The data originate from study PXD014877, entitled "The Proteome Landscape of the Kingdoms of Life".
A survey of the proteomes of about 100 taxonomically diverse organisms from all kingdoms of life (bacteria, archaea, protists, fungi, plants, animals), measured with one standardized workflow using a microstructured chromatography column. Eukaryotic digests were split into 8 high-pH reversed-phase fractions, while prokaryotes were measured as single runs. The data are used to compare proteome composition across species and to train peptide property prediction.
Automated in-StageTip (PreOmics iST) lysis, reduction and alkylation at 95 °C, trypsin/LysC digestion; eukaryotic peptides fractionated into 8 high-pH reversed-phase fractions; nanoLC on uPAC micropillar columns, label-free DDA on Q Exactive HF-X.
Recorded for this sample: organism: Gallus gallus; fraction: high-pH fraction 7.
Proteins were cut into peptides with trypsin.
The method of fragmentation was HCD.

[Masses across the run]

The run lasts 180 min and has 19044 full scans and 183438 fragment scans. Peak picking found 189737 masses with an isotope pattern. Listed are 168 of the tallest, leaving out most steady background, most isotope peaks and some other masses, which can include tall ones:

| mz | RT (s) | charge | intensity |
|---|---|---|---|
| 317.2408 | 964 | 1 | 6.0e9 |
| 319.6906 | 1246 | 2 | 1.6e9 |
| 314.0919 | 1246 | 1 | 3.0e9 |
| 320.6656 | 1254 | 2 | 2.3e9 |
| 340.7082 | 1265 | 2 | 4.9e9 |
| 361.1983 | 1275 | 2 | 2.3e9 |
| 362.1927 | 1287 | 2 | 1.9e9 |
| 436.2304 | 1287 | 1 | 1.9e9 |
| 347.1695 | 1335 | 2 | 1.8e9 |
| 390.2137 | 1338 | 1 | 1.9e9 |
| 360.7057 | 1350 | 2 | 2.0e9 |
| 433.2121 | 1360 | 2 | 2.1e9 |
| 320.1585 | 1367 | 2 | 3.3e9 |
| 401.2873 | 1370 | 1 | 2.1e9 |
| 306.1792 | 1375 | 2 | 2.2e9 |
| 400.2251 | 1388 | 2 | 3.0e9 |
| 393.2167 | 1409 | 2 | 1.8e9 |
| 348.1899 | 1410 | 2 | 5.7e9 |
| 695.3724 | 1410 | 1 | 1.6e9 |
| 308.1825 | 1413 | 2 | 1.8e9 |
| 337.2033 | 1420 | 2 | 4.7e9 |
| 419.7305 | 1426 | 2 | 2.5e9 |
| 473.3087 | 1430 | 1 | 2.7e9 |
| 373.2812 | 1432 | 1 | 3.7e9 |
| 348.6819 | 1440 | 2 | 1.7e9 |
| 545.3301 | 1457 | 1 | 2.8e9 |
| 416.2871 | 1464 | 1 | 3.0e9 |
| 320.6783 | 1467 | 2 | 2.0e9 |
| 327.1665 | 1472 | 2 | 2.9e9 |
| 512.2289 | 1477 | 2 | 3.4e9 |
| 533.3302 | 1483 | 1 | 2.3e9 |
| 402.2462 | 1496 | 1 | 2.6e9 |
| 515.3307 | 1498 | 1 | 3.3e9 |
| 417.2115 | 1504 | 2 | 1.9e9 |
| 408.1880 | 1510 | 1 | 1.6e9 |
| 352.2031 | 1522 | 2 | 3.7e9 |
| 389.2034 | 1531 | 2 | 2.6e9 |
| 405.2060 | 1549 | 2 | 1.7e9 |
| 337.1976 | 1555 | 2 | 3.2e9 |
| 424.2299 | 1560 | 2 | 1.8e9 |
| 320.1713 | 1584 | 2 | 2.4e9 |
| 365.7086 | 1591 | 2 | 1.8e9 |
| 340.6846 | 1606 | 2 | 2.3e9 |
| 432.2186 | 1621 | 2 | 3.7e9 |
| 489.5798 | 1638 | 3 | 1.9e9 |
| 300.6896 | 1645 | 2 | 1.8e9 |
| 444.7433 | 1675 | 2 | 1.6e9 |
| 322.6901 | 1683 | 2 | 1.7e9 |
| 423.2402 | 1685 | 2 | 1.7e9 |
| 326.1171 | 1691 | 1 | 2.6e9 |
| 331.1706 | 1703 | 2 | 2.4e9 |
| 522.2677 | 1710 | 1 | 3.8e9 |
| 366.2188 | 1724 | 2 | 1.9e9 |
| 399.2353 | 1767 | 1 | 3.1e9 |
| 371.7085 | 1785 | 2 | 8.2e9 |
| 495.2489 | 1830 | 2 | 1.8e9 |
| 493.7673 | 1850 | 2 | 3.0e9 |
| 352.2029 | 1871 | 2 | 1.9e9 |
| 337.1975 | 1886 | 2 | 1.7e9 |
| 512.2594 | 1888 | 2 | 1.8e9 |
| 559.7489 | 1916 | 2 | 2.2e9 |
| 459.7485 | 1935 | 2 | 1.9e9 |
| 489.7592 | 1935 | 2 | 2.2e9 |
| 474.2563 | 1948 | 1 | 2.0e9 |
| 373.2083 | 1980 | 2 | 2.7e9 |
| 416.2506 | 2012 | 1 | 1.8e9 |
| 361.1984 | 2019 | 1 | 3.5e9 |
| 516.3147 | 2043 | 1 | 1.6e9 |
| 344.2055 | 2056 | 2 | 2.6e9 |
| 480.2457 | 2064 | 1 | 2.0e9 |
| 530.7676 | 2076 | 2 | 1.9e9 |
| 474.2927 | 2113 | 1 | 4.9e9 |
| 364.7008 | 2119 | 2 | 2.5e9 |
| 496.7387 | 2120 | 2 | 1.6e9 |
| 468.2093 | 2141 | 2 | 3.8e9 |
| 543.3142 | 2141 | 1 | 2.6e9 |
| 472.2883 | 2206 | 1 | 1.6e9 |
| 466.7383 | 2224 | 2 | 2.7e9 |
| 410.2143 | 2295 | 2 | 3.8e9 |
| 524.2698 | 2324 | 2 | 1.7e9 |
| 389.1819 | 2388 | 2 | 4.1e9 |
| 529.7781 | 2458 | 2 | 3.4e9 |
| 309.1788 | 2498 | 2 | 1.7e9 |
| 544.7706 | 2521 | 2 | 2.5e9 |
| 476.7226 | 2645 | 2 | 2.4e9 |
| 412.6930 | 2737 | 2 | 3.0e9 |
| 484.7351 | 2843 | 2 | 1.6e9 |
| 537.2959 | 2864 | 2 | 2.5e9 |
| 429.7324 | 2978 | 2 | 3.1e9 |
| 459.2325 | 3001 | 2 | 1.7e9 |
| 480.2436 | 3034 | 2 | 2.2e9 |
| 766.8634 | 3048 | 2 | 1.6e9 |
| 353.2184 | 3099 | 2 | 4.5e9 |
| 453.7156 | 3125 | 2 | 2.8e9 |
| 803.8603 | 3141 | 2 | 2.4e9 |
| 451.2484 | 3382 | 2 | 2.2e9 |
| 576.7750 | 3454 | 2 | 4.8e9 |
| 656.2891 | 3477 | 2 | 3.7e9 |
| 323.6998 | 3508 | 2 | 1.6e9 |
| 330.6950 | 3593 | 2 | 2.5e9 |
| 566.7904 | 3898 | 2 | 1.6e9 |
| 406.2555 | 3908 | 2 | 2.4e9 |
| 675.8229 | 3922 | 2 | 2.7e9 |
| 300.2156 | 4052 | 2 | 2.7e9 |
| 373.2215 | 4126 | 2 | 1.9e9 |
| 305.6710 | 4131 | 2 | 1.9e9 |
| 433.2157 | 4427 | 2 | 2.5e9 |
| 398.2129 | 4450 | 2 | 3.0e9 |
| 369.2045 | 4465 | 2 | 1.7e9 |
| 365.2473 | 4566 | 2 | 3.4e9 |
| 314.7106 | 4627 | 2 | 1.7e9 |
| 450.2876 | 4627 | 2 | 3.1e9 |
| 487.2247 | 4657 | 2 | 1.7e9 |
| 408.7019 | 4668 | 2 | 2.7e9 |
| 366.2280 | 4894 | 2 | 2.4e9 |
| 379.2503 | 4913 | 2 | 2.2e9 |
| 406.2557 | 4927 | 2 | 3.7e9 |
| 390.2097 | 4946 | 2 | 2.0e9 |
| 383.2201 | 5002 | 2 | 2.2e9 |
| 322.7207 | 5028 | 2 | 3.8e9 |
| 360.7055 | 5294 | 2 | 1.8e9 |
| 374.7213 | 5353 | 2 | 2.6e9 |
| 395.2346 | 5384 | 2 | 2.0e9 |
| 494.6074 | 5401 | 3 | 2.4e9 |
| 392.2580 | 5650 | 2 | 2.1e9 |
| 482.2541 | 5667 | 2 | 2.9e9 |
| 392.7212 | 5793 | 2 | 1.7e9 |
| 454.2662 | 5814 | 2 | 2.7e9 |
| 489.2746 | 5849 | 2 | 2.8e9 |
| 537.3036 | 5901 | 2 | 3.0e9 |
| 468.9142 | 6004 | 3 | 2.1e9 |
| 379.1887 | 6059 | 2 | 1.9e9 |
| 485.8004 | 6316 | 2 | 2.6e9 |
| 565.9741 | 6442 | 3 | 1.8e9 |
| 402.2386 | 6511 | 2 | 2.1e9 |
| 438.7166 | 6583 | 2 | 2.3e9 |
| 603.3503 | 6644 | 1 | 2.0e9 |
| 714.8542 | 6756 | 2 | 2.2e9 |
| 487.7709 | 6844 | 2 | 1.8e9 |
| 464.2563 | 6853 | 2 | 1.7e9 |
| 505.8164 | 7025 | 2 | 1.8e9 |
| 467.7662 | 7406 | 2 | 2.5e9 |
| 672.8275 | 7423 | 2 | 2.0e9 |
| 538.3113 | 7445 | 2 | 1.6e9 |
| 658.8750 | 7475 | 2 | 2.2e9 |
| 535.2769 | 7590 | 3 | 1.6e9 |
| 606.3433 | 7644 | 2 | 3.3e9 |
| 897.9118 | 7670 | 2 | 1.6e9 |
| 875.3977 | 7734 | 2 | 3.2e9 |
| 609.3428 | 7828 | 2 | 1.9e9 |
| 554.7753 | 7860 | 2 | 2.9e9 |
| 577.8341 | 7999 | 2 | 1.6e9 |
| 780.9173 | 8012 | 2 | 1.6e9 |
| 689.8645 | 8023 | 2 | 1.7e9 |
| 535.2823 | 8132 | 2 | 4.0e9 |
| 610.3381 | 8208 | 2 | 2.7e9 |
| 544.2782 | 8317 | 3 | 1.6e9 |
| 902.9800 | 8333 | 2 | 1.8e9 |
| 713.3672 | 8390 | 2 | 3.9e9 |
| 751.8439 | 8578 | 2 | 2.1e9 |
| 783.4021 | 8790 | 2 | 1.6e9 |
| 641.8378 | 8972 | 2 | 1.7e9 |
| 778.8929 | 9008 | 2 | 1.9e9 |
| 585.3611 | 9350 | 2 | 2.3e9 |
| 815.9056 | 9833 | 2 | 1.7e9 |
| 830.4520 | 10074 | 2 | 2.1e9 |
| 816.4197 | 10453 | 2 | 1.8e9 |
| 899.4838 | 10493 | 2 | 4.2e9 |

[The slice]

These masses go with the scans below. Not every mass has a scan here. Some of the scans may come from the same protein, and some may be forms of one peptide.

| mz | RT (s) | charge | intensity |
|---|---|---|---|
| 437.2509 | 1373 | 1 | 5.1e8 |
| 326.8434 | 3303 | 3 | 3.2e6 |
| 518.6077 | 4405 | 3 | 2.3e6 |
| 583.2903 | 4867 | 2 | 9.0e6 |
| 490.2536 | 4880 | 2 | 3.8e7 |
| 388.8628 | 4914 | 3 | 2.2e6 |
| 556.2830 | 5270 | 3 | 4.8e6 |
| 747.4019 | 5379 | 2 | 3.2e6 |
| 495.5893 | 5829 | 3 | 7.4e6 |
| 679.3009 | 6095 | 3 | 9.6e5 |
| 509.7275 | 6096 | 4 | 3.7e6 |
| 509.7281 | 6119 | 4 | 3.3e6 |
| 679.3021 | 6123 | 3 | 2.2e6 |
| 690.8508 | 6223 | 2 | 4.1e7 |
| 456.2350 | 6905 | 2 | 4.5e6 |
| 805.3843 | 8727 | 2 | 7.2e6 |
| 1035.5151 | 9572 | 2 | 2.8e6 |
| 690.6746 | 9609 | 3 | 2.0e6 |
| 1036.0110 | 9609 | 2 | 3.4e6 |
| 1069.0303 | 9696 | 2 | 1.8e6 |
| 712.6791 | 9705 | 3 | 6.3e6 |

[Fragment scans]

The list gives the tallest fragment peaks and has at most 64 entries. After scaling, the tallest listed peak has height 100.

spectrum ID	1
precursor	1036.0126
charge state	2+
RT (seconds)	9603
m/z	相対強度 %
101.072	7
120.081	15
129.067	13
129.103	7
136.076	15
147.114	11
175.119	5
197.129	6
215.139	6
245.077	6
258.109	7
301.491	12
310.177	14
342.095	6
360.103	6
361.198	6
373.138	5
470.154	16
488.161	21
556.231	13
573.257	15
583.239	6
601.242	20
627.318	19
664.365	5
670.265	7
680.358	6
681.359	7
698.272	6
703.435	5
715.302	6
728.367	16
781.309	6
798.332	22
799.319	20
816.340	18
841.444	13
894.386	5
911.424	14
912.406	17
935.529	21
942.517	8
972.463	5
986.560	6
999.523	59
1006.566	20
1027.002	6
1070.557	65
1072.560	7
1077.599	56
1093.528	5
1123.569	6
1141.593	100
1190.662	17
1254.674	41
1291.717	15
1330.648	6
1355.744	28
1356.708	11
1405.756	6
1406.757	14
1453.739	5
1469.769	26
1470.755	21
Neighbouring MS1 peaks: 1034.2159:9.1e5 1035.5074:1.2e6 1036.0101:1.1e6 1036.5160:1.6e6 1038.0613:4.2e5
Fragment ions: 101.07 -> a2, 129.07 -> b2, 129.10 -> y1-H2O, 136.08 -> Imm-Y, 147.11 -> y1, 197.13 -> int. TI-H2O, 215.14 -> int. TI, 245.08 -> int. ED, 258.11 -> b3, 310.18 -> y2, 342.10 -> int. EDD-H2O, 360.10 -> int. EDD, 373.14 -> b4, 470.15 -> b5-H2O, 488.16 -> b5, 573.26 -> a6, 583.24 -> b6-H2O, 601.24 -> b6, 627.32 -> y5, 664.37 -> y6-CH4SO, 698.27 -> b7-NH3, 715.30 -> b7, 728.37 -> y6, 798.33 -> b8-H2O, 799.32 -> b8-NH3, 816.34 -> b8, 841.44 -> y7, 911.42 -> b9-H2O, 912.41 -> b9-NH3, 999.52 -> y9, 1006.57 -> y10-CH4SO, 1027.00 -> precursor-NH3++, 1070.56 -> y10, 1077.60 -> y11-CH4SO, 1123.57 -> y11-H2O, 1141.59 -> y11, 1254.67 -> y12, 1355.74 -> y13, 1469.77 -> y14
Candidate sequences:
1) GAEDDLNTIAAGTLTGM(ox)LYK at M+1 - 0.99

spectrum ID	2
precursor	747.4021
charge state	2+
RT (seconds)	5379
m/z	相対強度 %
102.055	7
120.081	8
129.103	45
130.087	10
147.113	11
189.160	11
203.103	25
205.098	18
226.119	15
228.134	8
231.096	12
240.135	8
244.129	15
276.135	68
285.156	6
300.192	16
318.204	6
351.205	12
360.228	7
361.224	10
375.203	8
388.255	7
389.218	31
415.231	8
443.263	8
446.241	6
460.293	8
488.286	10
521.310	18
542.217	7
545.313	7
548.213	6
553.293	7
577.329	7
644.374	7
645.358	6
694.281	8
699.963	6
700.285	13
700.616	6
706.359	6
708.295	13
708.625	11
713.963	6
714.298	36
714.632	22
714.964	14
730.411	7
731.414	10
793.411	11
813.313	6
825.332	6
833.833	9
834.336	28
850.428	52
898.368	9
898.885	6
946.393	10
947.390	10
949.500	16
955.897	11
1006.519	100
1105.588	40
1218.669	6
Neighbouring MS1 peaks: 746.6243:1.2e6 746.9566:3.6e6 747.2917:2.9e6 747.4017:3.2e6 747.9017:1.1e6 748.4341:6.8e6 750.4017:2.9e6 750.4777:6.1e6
Fragment ions: 102.06 -> Imm-E, 120.08 -> Imm-F, 129.10 -> y1-H2O, 130.09 -> y1-NH3, 147.11 -> y1, 205.10 -> b2, 226.12 -> int. VGS-H2O, 244.13 -> int. VGS, 276.14 -> b3, 361.22 -> a4, 389.22 -> b4, 460.29 -> a5, 488.29 -> b5, 545.31 -> b6, 553.29 -> y11++, 577.33 -> y5, 644.37 -> b7, 645.36 -> y13++, 793.41 -> y7, 850.43 -> y8, 949.50 -> y9, 1006.52 -> y10, 1105.59 -> y11, 1218.67 -> y12
Candidate sequences:
1) GFALVGVGSEASSK(cam)K - 0.70
2) none of these - 0.30

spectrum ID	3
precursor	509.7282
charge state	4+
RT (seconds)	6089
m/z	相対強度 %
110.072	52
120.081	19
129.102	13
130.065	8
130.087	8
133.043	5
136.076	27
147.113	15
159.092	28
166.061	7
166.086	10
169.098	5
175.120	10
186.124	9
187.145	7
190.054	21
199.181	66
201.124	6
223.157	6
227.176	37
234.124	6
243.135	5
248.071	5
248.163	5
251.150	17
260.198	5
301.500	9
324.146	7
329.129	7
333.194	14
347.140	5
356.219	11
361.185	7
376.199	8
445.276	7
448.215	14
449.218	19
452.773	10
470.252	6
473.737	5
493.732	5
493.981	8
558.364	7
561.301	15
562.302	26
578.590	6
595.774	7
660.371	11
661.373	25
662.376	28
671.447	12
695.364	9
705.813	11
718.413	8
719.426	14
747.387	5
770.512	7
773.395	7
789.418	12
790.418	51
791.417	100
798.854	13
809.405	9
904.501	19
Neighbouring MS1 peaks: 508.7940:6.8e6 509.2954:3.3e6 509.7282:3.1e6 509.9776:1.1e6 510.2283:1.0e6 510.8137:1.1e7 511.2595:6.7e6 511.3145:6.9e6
Fragment ions: 110.07 -> Imm-H, 129.10 -> y1-H2O, 130.09 -> y1-NH3, 136.08 -> Imm-Y, 147.11 -> y1, 159.09 -> Imm-W, 190.05 -> b1, 333.19 -> y2, 376.20 -> b3-CH4SO, 470.25 -> y3, 473.74 -> y8++, 493.73 -> precursor-CH4SO++++, 493.98 -> precursor-CH4SO++++ isotope, 578.59 -> y14+++, 595.77 -> y10++, 695.36 -> y6, 705.81 -> y12++, 798.85 -> y13++, 809.41 -> y7
Candidate sequences:
1) (ac)-M(ox)LHWGYDEHNGPAHWK - 0.99

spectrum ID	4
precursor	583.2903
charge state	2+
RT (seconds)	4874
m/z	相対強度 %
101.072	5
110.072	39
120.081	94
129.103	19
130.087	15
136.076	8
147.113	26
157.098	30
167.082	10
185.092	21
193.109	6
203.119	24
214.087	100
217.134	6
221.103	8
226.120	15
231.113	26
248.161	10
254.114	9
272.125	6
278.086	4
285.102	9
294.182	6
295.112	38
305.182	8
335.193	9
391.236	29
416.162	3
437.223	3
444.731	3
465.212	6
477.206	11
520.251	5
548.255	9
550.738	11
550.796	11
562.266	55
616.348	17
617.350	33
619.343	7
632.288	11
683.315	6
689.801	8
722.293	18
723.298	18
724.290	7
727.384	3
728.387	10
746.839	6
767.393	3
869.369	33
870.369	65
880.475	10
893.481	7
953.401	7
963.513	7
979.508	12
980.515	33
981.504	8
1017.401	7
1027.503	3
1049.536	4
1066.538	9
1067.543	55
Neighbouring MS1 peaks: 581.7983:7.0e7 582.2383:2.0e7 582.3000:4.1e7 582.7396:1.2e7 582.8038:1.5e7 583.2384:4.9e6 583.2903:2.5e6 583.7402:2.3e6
Fragment ions: 110.07 -> Imm-H, 120.08 -> Imm-F, 129.10 -> y1-H2O, 130.09 -> y1-NH3, 147.11 -> y1, 221.10 -> b2-CH4SO, 248.16 -> y2, 285.10 -> b2, 335.19 -> y3, 520.25 -> b5-CH4SO, 683.32 -> b6, 767.39 -> y7, 880.48 -> y8, 963.51 -> y9-CH4SO, 1027.50 -> y9
Candidate sequences:
1) HM(ox)LADVFSTK at M+1 - 0.90

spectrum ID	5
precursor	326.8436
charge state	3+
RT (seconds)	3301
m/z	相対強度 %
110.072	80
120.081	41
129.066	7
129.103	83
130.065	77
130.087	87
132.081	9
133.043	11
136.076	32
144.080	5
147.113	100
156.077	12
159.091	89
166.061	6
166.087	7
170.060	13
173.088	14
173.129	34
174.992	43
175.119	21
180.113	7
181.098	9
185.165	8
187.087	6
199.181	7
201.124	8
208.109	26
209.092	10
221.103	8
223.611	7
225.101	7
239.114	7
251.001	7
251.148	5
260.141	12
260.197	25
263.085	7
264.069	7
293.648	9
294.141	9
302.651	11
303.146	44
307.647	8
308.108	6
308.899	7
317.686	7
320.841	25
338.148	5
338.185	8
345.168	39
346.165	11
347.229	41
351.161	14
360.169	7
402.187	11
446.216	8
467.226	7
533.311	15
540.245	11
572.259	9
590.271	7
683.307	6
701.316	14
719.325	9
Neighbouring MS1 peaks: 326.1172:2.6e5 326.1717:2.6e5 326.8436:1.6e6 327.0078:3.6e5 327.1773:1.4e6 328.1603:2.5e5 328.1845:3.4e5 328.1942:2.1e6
Fragment ions: 110.07 -> Imm-H, 129.10 -> y1-H2O, 130.09 -> y1-NH3, 147.11 -> y1, 159.09 -> Imm-W, 173.09 -> b3-H2O++, 173.13 -> int. SL-CO, 201.12 -> int. SL, 208.11 -> b2-H2O, 209.09 -> b2-NH3, 221.10 -> int. HT(-h2o), 223.61 -> b4++, 260.20 -> y2, 307.65 -> b5-H2O++, 320.84 -> precursor-H2O+++, 345.17 -> b3-H2O, 347.23 -> y3, 351.16 -> b6-H2O++, 360.17 -> b6++, 446.22 -> b4, 533.31 -> y4, 701.32 -> b6-H2O, 719.33 -> b6
Candidate sequences:
1) QPHT(-h2o)WSLK - 0.85
2) none of these - 0.15

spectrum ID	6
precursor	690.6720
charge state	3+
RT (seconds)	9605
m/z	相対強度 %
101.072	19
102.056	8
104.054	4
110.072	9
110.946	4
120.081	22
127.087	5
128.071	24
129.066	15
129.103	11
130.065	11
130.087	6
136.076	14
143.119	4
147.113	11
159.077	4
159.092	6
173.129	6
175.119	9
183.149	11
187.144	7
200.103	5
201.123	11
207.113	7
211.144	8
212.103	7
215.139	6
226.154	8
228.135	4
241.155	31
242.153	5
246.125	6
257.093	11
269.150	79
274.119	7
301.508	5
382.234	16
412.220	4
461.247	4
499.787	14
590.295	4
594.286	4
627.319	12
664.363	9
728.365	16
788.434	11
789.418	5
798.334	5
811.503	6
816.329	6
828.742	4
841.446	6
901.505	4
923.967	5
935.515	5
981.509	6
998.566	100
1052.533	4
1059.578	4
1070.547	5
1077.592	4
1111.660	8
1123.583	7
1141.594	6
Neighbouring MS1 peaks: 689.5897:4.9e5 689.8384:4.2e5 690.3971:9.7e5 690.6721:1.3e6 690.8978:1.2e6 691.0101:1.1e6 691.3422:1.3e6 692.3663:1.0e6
Fragment ions: 101.07 -> a2, 102.06 -> Imm-E, 104.05 -> Imm-M, 129.07 -> b2, 129.10 -> y1-H2O, 130.09 -> y1-NH3, 136.08 -> Imm-Y, 147.11 -> y1, 200.10 -> int. AAG, 412.22 -> y7-H2O++, 627.32 -> y5, 664.36 -> y6-CH4SO, 728.37 -> y6, 798.33 -> b8-H2O, 816.33 -> b8, 841.45 -> y7, 935.52 -> y9-CH4SO, 981.51 -> y9-H2O, 1052.53 -> y10-H2O, 1070.55 -> y10, 1077.59 -> y11-CH4SO, 1123.58 -> y11-H2O, 1141.59 -> y11
Candidate sequences:
1) GAEDDLNTIAAGTLTGM(ox)LYK - 0.90

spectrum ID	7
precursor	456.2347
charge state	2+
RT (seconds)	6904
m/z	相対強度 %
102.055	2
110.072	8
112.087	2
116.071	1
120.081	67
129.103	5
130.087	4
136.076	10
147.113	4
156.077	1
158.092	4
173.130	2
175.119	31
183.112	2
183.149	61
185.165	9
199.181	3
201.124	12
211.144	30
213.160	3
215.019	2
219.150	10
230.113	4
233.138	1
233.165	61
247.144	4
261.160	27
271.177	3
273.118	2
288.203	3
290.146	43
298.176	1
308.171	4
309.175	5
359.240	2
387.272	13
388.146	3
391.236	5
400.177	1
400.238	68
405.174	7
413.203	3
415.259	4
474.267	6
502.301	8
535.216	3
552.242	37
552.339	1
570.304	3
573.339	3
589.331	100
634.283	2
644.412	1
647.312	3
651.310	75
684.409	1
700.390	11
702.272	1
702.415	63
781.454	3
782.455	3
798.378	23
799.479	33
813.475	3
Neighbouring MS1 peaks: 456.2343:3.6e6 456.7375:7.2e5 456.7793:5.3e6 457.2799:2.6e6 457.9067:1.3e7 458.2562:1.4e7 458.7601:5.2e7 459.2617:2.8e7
Fragment ions: 112.09 -> Imm-R-NH3, 120.08 -> Imm-F, 158.09 -> y1-NH3, 175.12 -> y1, 219.15 -> int. FV-CO, 233.17 -> a2, 247.14 -> int. FV, 261.16 -> b2, 273.12 -> y2-NH3, 290.15 -> y2, 388.15 -> y3-NH3, 405.17 -> y3, 535.22 -> y4-NH3, 552.24 -> y4, 634.28 -> y5-NH3, 651.31 -> y5, 798.38 -> y6
Candidate sequences:
1) LFVFDDR - 0.95

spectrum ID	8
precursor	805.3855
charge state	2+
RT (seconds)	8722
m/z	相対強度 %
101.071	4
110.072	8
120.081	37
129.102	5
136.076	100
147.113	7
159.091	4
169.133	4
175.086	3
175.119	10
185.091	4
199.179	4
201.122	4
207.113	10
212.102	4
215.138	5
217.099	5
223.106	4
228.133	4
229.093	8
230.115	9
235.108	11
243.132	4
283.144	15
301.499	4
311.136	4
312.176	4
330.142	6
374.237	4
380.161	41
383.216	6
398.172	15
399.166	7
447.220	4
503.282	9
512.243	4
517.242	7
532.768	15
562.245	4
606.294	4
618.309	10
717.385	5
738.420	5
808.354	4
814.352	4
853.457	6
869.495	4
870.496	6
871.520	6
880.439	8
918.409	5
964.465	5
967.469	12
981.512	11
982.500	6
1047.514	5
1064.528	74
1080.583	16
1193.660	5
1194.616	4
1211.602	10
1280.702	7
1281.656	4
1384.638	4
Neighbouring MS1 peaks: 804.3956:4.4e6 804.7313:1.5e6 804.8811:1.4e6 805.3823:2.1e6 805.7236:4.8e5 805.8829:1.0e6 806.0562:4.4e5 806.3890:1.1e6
Fragment ions: 120.08 -> Imm-F, 129.10 -> y1-H2O, 136.08 -> Imm-Y, 147.11 -> y1, 185.09 -> int. PS, 207.11 -> a2, 217.10 -> b2-H2O, 228.13 -> int. NL, 235.11 -> b2, 374.24 -> y3, 380.16 -> b3-H2O, 398.17 -> b3, 503.28 -> y4, 532.77 -> y9++, 606.29 -> y10++, 618.31 -> y5, 717.39 -> y6, 880.44 -> y7, 967.47 -> y8, 1047.51 -> y9-NH3, 1064.53 -> y9, 1211.60 -> y10
Candidate sequences:
1) FSYFPSYVDENLK at M+1 - 0.99

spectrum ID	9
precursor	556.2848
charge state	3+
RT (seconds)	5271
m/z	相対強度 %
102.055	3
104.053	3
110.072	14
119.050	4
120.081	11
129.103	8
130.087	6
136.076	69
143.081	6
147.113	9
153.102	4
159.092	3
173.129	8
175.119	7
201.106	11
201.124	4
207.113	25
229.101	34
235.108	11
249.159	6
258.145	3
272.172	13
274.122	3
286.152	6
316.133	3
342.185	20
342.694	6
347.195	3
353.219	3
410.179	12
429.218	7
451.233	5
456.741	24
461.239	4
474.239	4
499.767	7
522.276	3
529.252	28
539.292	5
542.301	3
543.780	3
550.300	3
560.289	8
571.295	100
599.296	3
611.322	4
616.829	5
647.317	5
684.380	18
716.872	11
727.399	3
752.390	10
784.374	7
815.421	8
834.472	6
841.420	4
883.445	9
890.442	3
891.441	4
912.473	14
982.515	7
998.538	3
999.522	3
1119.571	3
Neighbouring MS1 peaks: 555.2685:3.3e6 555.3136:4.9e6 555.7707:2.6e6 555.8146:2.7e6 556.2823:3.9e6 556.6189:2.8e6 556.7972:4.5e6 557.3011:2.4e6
Fragment ions: 102.06 -> Imm-E, 110.07 -> Imm-H, 129.10 -> y1-H2O, 130.09 -> y1-NH3, 136.08 -> Imm-Y, 147.11 -> y1, 159.09 -> Imm-W, 207.11 -> a2, 235.11 -> b2, 258.15 -> y2-H2O, 347.20 -> y3, 451.23 -> int. AELH, 461.24 -> y4, 560.29 -> y9++, 616.83 -> y10++, 647.32 -> y5, 716.87 -> y12++, 752.39 -> y13++, 784.37 -> y6, 883.45 -> y7, 982.52 -> y8, 1119.57 -> y9
Candidate sequences:
1) YAAELHVVHWNAEK - 0.99

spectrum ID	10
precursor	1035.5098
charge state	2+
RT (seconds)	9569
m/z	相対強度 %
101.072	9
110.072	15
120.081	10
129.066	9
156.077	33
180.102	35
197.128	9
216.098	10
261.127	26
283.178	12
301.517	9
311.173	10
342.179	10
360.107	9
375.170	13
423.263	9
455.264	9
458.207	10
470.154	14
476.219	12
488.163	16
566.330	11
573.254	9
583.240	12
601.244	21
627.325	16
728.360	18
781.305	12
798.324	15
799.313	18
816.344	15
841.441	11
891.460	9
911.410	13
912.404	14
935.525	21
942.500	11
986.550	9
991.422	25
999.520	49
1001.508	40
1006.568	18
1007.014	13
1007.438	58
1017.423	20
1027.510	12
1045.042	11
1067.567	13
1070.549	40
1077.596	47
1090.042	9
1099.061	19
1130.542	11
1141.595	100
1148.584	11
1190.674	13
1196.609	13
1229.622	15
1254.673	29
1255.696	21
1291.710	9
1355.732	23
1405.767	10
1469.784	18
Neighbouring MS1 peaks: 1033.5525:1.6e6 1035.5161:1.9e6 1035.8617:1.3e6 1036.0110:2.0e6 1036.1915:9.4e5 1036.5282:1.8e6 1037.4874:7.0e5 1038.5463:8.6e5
Same neutral mass as scan 6, in a different charge state. Shared peaks include that scan's b2, b8, y5, y6, y7, y10 and y11.
Fragment ions: 101.07 -> a2, 129.07 -> b2, 216.10 -> int. NT, 261.13 -> int. M(ox)L, 360.11 -> int. EDD, 423.26 -> y3, 470.15 -> b5-H2O, 488.16 -> b5, 573.25 -> a6, 583.24 -> b6-H2O, 601.24 -> b6, 627.33 -> y5, 728.36 -> y6, 798.32 -> b8-H2O, 799.31 -> b8-NH3, 816.34 -> b8, 841.44 -> y7, 911.41 -> b9-H2O, 912.40 -> b9-NH3, 935.53 -> y9-CH4SO, 942.50 -> y8, 999.52 -> y9, 1007.01 -> y19++, 1070.55 -> y10, 1077.60 -> y11-CH4SO, 1141.60 -> y11, 1190.67 -> y12-CH4SO, 1254.67 -> y12, 1355.73 -> y13, 1405.77 -> y14-CH4SO, 1469.78 -> y14
Candidate sequences:
1) GAEDDLNTIAAGTLTGM(ox)LYK - 0.99

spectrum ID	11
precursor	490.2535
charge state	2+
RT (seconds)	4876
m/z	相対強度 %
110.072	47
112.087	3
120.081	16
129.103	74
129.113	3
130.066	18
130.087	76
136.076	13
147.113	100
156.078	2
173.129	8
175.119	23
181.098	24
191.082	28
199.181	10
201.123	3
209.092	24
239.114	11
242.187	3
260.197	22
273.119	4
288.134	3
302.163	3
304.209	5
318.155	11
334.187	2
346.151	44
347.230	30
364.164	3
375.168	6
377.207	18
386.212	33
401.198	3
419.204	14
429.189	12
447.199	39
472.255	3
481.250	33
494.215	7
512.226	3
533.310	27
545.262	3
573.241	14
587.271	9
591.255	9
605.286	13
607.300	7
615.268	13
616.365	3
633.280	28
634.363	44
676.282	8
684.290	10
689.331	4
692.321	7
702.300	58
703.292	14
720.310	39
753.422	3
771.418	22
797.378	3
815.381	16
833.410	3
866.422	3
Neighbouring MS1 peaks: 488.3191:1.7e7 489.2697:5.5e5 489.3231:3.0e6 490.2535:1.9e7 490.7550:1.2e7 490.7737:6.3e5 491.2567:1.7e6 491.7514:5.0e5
Compared with scan 5, the neutral mass is about 0.98 Da heavier. Shared peaks include that scan's y1, y2, y3 and y4. Moved by the same mass: scan 5's b4 to 447.20, b6 to 720.31.
Fragment ions: 110.07 -> Imm-H, 129.10 -> y1-H2O, 130.09 -> y1-NH3, 147.11 -> y1, 173.13 -> int. SL-CO, 181.10 -> a2, 191.08 -> b2-H2O, 201.12 -> int. SL, 209.09 -> b2, 239.11 -> int. HT, 242.19 -> y2-H2O, 260.20 -> y2, 288.13 -> int. TW, 318.16 -> a3, 346.15 -> b3, 347.23 -> y3, 375.17 -> int. TWS, 377.21 -> y6-H2O++, 386.21 -> y6++, 419.20 -> a4, 429.19 -> b4-H2O, 447.20 -> b4, 481.25 -> precursor-H2O++, 512.23 -> int. HTWS, 533.31 -> y4, 605.29 -> a5, 615.27 -> b5-H2O, 633.28 -> b5, 634.36 -> y5, 692.32 -> a6, 702.30 -> b6-H2O, 703.29 -> b6-NH3, 720.31 -> b6, 771.42 -> y6, 815.38 -> b7-H2O
Candidate sequences:
1) (pyro)-QPHTWSLK - 0.99

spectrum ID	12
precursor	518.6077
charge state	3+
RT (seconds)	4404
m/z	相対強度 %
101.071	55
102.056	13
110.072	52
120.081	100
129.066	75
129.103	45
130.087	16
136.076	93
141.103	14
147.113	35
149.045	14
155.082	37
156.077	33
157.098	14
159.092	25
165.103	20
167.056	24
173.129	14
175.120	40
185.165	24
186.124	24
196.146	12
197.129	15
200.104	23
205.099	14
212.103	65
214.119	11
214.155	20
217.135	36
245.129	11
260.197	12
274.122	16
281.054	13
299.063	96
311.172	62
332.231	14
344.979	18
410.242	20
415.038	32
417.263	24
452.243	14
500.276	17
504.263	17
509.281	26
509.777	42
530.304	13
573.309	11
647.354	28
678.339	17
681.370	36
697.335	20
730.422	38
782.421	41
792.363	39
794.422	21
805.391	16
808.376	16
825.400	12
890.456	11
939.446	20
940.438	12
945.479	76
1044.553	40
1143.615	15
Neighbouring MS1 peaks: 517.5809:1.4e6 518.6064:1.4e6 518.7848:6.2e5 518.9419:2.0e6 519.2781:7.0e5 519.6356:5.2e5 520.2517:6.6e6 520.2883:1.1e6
Fragment ions: 101.07 -> a2, 129.07 -> b2, 136.08 -> Imm-Y, 175.12 -> y1, 200.10 -> b3, 311.17 -> int. PNV, 410.24 -> int. PNVV, 417.26 -> y3, 452.24 -> y11+++, 573.31 -> int. PNVVY, 681.37 -> y5, 782.42 -> y6, 945.48 -> y7, 1044.55 -> y8, 1143.62 -> y9
Candidate sequences:
1) GAAPNVVYTYTGK(cam)R - 0.75
2) none of these - 0.25

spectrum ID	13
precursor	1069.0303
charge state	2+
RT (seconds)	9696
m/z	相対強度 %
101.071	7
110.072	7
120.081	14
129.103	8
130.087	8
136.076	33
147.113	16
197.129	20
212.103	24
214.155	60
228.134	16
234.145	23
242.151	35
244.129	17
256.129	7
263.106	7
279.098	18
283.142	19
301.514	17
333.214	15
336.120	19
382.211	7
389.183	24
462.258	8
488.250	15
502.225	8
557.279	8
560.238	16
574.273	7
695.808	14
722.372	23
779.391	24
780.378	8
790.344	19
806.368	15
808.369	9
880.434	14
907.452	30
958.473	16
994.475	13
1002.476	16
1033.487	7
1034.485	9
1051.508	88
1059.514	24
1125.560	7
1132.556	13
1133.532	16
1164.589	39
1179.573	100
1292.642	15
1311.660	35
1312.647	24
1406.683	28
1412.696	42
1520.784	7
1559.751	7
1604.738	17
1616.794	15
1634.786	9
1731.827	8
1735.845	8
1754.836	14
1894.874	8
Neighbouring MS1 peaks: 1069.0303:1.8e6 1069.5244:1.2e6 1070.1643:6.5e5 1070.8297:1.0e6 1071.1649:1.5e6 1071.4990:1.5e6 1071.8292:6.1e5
Fragment ions: 101.07 -> a1, 120.08 -> Imm-F, 129.10 -> y1-H2O, 130.09 -> y1-NH3, 136.08 -> Imm-Y, 147.11 -> y1, 214.16 -> a2, 234.15 -> y2, 242.15 -> b2, 256.13 -> int. TGP, 279.10 -> int. YD, 333.21 -> y3, 336.12 -> int. YDG, 462.26 -> y4, 502.23 -> b4-H2O, 560.24 -> b5-NH3, 722.37 -> y6, 779.39 -> y7, 780.38 -> y14++, 880.43 -> y8, 994.48 -> y9, 1033.49 -> y10-H2O, 1034.49 -> y10-NH3, 1051.51 -> y10, 1059.51 -> precursor-H2O++, 1164.59 -> y11, 1311.66 -> y12, 1412.70 -> y13, 1559.75 -> y14, 1616.79 -> y15, 1731.83 -> y16, 1894.87 -> y17
Candidate sequences:
1) QIYDGFTFIGNTGPYEVSK at M+1 - 0.90

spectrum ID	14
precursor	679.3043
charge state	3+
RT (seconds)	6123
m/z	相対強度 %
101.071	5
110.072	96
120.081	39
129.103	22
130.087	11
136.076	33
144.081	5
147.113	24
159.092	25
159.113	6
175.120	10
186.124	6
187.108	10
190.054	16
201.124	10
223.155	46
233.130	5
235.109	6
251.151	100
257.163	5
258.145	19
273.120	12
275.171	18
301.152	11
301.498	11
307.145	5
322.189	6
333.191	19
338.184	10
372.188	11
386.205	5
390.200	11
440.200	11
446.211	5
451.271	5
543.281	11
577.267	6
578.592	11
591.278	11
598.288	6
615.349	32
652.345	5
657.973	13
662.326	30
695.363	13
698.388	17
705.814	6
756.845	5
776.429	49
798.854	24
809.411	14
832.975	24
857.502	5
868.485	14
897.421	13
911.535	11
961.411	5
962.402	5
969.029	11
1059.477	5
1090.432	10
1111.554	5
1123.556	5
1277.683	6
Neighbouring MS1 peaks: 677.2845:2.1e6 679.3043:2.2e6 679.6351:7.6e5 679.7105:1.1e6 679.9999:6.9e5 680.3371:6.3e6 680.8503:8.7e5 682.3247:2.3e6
Same neutral mass as scan 3, in a different charge state. Recurring here: that scan's b1, y1, y2, y6, y7, y12++, y13++ and y14+++.
Fragment ions: 110.07 -> Imm-H, 129.10 -> y1-H2O, 130.09 -> y1-NH3, 136.08 -> Imm-Y, 147.11 -> y1, 159.09 -> Imm-W, 190.05 -> b1, 333.19 -> y2, 440.20 -> b3, 578.59 -> y14+++, 657.97 -> precursor-CH4SO+++, 695.36 -> y6, 705.81 -> y12++, 798.85 -> y13++, 809.41 -> y7, 1090.43 -> b8
Candidate sequences:
1) (ac)-M(ox)LHWGYDEHNGPAHWK - 0.90

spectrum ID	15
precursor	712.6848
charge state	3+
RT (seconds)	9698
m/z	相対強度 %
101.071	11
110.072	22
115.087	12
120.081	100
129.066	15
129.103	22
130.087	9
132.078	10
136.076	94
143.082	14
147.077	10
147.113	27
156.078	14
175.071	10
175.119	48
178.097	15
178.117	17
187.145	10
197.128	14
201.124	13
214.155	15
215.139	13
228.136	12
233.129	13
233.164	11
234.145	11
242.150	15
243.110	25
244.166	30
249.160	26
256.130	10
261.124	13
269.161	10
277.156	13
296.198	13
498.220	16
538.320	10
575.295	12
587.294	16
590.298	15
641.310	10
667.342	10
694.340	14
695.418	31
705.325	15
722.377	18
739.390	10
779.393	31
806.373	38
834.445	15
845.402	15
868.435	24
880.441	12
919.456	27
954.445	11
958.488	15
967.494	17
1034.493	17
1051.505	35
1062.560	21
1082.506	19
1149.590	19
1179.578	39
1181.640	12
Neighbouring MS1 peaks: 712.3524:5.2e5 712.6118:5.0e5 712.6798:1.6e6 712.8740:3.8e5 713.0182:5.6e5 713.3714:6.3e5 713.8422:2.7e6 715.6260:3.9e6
Fragment ions: 101.07 -> a1, 120.08 -> Imm-F, 129.10 -> y1-H2O, 130.09 -> y1-NH3, 136.08 -> Imm-Y, 147.11 -> y1, 214.16 -> a2, 234.15 -> y2, 242.15 -> b2, 256.13 -> int. TGP, 722.38 -> y6, 779.39 -> y7, 880.44 -> y8, 954.45 -> b8-H2O, 1051.51 -> y10
Candidate sequences:
1) QIYDGFTFIGNTGPYEVSK - 0.90

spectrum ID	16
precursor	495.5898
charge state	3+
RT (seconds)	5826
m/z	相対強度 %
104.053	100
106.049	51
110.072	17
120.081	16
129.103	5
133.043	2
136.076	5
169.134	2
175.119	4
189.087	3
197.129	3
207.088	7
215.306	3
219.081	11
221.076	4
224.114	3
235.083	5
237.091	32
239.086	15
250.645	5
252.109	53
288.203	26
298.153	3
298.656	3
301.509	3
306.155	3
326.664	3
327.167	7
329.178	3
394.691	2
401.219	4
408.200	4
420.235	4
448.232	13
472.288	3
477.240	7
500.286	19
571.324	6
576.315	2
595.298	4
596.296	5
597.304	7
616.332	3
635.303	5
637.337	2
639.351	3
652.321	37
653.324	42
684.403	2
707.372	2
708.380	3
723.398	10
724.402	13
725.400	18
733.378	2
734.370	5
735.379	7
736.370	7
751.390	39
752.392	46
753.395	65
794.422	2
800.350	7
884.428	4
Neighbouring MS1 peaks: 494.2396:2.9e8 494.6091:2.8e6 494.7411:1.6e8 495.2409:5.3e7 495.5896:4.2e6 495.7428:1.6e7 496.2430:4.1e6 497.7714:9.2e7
Fragment ions: 110.07 -> Imm-H, 120.08 -> Imm-F, 133.04 -> Imm-C(cam), 175.12 -> y1, 250.65 -> y4++, 288.20 -> y2, 500.29 -> y4, 571.32 -> y5, 684.40 -> y6, 800.35 -> b7, 884.43 -> y8-NH3
Candidate sequences:
1) IGHFQGC(cam)LAPDIR at M+1 - 0.55
2) none of these - 0.45

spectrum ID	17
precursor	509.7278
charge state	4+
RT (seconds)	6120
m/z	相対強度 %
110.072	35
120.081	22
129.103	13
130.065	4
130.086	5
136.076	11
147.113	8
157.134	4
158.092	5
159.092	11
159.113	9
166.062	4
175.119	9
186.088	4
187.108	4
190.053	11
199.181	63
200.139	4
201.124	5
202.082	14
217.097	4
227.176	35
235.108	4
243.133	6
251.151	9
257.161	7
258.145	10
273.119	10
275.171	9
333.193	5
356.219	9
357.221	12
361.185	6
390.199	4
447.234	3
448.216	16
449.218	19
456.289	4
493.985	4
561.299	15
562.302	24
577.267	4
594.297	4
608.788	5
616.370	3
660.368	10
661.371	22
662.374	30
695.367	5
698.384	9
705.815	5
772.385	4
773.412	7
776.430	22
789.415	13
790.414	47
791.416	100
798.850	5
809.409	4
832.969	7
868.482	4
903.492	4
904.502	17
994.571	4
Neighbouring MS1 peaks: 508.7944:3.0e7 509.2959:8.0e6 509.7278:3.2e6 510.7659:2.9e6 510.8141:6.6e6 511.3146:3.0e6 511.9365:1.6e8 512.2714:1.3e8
Same precursor as scan 3. The peaks in common include scan 3's b1, y1, y2, y6, y7, y12++ and y13++.
Fragment ions: 110.07 -> Imm-H, 129.10 -> y1-H2O, 130.09 -> y1-NH3, 136.08 -> Imm-Y, 147.11 -> y1, 159.09 -> Imm-W, 190.05 -> b1, 333.19 -> y2, 695.37 -> y6, 705.82 -> y12++, 798.85 -> y13++, 809.41 -> y7
Candidate sequences:
1) (ac)-M(ox)LHWGYDEHNGPAHWK - 0.90

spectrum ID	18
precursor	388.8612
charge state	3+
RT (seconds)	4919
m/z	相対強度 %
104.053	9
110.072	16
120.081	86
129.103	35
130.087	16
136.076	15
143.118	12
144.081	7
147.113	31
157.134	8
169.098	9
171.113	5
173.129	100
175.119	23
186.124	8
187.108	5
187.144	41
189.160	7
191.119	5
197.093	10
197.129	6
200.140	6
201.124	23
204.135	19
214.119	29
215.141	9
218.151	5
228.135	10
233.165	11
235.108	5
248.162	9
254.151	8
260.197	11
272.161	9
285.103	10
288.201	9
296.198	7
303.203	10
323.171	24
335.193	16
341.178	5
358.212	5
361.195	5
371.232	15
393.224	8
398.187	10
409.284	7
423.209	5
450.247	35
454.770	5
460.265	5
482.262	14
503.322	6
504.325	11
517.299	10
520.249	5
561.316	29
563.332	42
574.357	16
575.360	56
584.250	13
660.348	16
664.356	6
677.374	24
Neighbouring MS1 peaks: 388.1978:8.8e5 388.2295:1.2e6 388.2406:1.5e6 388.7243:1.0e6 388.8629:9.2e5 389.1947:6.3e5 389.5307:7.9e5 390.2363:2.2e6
Fragment ions: 104.05 -> Imm-M, 110.07 -> Imm-H, 120.08 -> Imm-F, 129.10 -> y1-H2O, 130.09 -> y1-NH3, 147.11 -> y1, 248.16 -> y2, 285.10 -> b2, 335.19 -> y3, 398.19 -> b3, 482.26 -> y4, 520.25 -> b5-CH4SO, 584.25 -> b5
Candidate sequences:
1) HM(ox)LADVFSTK - 0.99

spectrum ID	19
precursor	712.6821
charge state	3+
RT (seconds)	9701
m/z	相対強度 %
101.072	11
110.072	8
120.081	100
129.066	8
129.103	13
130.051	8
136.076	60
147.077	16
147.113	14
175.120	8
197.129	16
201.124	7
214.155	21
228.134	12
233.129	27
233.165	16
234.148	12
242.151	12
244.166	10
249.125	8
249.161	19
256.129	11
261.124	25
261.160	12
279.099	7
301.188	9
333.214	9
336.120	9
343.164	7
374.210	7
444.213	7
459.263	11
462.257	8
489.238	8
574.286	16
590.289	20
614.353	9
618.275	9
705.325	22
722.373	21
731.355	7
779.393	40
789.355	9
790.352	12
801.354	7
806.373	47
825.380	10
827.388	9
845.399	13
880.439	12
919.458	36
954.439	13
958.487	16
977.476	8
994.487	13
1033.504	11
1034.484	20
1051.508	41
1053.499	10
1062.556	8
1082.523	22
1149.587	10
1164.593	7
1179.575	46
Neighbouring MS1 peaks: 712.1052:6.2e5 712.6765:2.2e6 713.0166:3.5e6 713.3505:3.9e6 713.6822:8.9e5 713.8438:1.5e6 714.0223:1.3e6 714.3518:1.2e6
Same precursor as scan 15 and at about the same time. Shared peaks include scan 15's b2, y1, y2, y6, y7, y8 and y10.
Fragment ions: 101.07 -> a1, 120.08 -> Imm-F, 129.10 -> y1-H2O, 136.08 -> Imm-Y, 147.11 -> y1, 214.16 -> a2, 233.13 -> int. PY-CO, 233.17 -> int. FI-CO, 234.15 -> y2, 242.15 -> b2, 249.13 -> int. FT, 256.13 -> int. TGP, 261.12 -> int. PY, 261.16 -> int. FI, 279.10 -> int. YD, 333.21 -> y3, 336.12 -> int. YDG, 462.26 -> y4, 489.24 -> y9-NH3++, 574.29 -> y11-NH3++, 722.37 -> y6, 779.39 -> y7, 825.38 -> b7, 880.44 -> y8, 954.44 -> b8-H2O, 994.49 -> y9, 1033.50 -> y10-H2O, 1034.48 -> y10-NH3, 1051.51 -> y10, 1164.59 -> y11
Candidate sequences:
1) QIYDGFTFIGNTGPYEVSK - 0.99

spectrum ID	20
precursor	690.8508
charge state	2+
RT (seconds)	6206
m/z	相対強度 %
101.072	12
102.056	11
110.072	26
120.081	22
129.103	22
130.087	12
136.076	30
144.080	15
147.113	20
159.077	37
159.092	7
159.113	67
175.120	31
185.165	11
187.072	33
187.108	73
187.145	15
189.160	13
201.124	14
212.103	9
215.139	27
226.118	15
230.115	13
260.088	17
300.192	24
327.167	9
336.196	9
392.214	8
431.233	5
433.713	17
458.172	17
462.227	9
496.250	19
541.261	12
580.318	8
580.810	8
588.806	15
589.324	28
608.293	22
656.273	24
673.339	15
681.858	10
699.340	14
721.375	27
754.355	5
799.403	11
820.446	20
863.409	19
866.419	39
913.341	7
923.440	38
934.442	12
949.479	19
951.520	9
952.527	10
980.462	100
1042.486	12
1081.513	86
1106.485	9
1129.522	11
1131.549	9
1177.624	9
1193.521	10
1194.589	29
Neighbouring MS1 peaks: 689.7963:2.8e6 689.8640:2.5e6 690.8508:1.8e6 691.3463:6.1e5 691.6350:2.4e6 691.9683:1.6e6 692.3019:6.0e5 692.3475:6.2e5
Fragment ions: 136.08 -> Imm-Y, 159.08 -> int. TG, 159.11 -> a2, 175.12 -> y1, 187.11 -> b2, 187.15 -> int. LT-CO, 212.10 -> int. GGP, 215.14 -> int. LT, 300.19 -> b3, 433.71 -> y7++, 462.23 -> y8++, 496.25 -> y4, 541.26 -> y10++, 656.27 -> y5, 866.42 -> y7, 923.44 -> y8, 980.46 -> y9, 1081.51 -> y10, 1194.59 -> y11
Candidate sequences:
1) SVLTGGPLC(cam)GTYR - 0.99

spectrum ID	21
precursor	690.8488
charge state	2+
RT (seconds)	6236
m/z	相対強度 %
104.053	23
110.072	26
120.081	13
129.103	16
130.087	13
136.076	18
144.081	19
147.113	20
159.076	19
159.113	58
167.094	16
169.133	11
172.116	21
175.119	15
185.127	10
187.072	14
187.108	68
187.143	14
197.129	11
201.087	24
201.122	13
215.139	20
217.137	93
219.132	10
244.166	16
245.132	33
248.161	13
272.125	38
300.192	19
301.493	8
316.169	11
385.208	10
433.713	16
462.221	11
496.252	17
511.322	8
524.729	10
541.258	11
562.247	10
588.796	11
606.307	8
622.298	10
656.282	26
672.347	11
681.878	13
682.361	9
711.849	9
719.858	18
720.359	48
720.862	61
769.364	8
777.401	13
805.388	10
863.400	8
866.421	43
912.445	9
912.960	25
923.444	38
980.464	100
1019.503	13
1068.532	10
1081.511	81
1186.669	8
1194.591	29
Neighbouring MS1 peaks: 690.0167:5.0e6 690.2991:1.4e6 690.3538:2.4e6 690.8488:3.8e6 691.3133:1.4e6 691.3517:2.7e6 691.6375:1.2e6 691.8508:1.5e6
The same precursor as scan 20. The peaks in common include that scan's y7, y7++, y8, y8++, y9, y10, y10++ and y11.
Fragment ions: 136.08 -> Imm-Y, 159.08 -> int. TG, 159.11 -> a2, 175.12 -> y1, 187.11 -> b2, 187.14 -> int. LT-CO, 197.13 -> int. LT-H2O, 215.14 -> int. LT, 300.19 -> b3, 433.71 -> y7++, 462.22 -> y8++, 496.25 -> y4, 541.26 -> y10++, 588.80 -> y11-H2O++, 656.28 -> y5, 769.36 -> y6, 866.42 -> y7, 923.44 -> y8, 980.46 -> y9, 1081.51 -> y10, 1194.59 -> y11
Candidate sequences:
1) SVLTGGPLC(cam)GTYR - 0.99

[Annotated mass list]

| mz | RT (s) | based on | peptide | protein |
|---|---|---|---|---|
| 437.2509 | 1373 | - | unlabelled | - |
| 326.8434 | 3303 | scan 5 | QPHT(-h2o)WSLK | TSNAX |
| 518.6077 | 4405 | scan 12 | GAAPNVVYTYTGK(cam)R (uncertain) | CPSF6, if the peptide is right |
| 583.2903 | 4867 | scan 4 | HM(ox)LADVFSTK at M+1 | TSNAX |
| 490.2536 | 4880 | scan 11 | (pyro)-QPHTWSLK | TSNAX |
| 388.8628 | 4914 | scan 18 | HM(ox)LADVFSTK | TSNAX |
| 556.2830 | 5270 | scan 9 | YAAELHVVHWNAEK | CA13 |
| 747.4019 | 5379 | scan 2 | GFALVGVGSEASSK(cam)K (uncertain) | CPSF6, if the peptide is right |
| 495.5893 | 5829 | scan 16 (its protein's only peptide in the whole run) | IGHFQGC(cam)LAPDIR at M+1 (uncertain) | TSTD2, if the peptide is right (rests on one peptide) |
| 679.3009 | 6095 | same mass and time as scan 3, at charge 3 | (ac)-M(ox)LHWGYDEHNGPAHWK | CA13 |
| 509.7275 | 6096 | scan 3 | (ac)-M(ox)LHWGYDEHNGPAHWK | CA13 |
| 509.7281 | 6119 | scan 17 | (ac)-M(ox)LHWGYDEHNGPAHWK | CA13 |
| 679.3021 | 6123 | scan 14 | (ac)-M(ox)LHWGYDEHNGPAHWK | CA13 |
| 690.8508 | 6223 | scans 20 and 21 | SVLTGGPLC(cam)GTYR | CA13 |
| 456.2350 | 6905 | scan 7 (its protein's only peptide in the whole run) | LFVFDDR | TSTD2 (rests on one peptide) |
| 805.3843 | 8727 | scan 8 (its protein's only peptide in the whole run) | FSYFPSYVDENLK at M+1 | TSTD2 (rests on one peptide) |
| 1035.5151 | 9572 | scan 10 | GAEDDLNTIAAGTLTGM(ox)LYK | TIMM23B |
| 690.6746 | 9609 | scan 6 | GAEDDLNTIAAGTLTGM(ox)LYK | TIMM23B |
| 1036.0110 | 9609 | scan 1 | GAEDDLNTIAAGTLTGM(ox)LYK at M+1 | TIMM23B |
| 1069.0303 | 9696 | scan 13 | QIYDGFTFIGNTGPYEVSK at M+1 | TSNAX |
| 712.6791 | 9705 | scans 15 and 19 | QIYDGFTFIGNTGPYEVSK | TSNAX |

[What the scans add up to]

- Scans 3, 9, 14, 17, 20 and 21: 3 peptides of Carbonic anhydrase (CA13, A0A1D5NX31). These scans cover residues 1-16, 76-88 and 113-126 of its 258 residues.
- Scans 4, 5, 11, 13, 15, 18 and 19: 3 peptides of Translin-associated protein X (TSNAX, A0A8V0Y327). These scans cover residues 211-218, 260-278 and 307-316 of its 327 residues.
- Scans 7 and 8: 2 peptides of Thiosulfate sulfurtransferase/rhodanese-like domain-containing protein 2 (TSTD2, F1P062). These scans cover residues 295-307 and 363-369 of its 466 residues. Scan 16 may belong here too.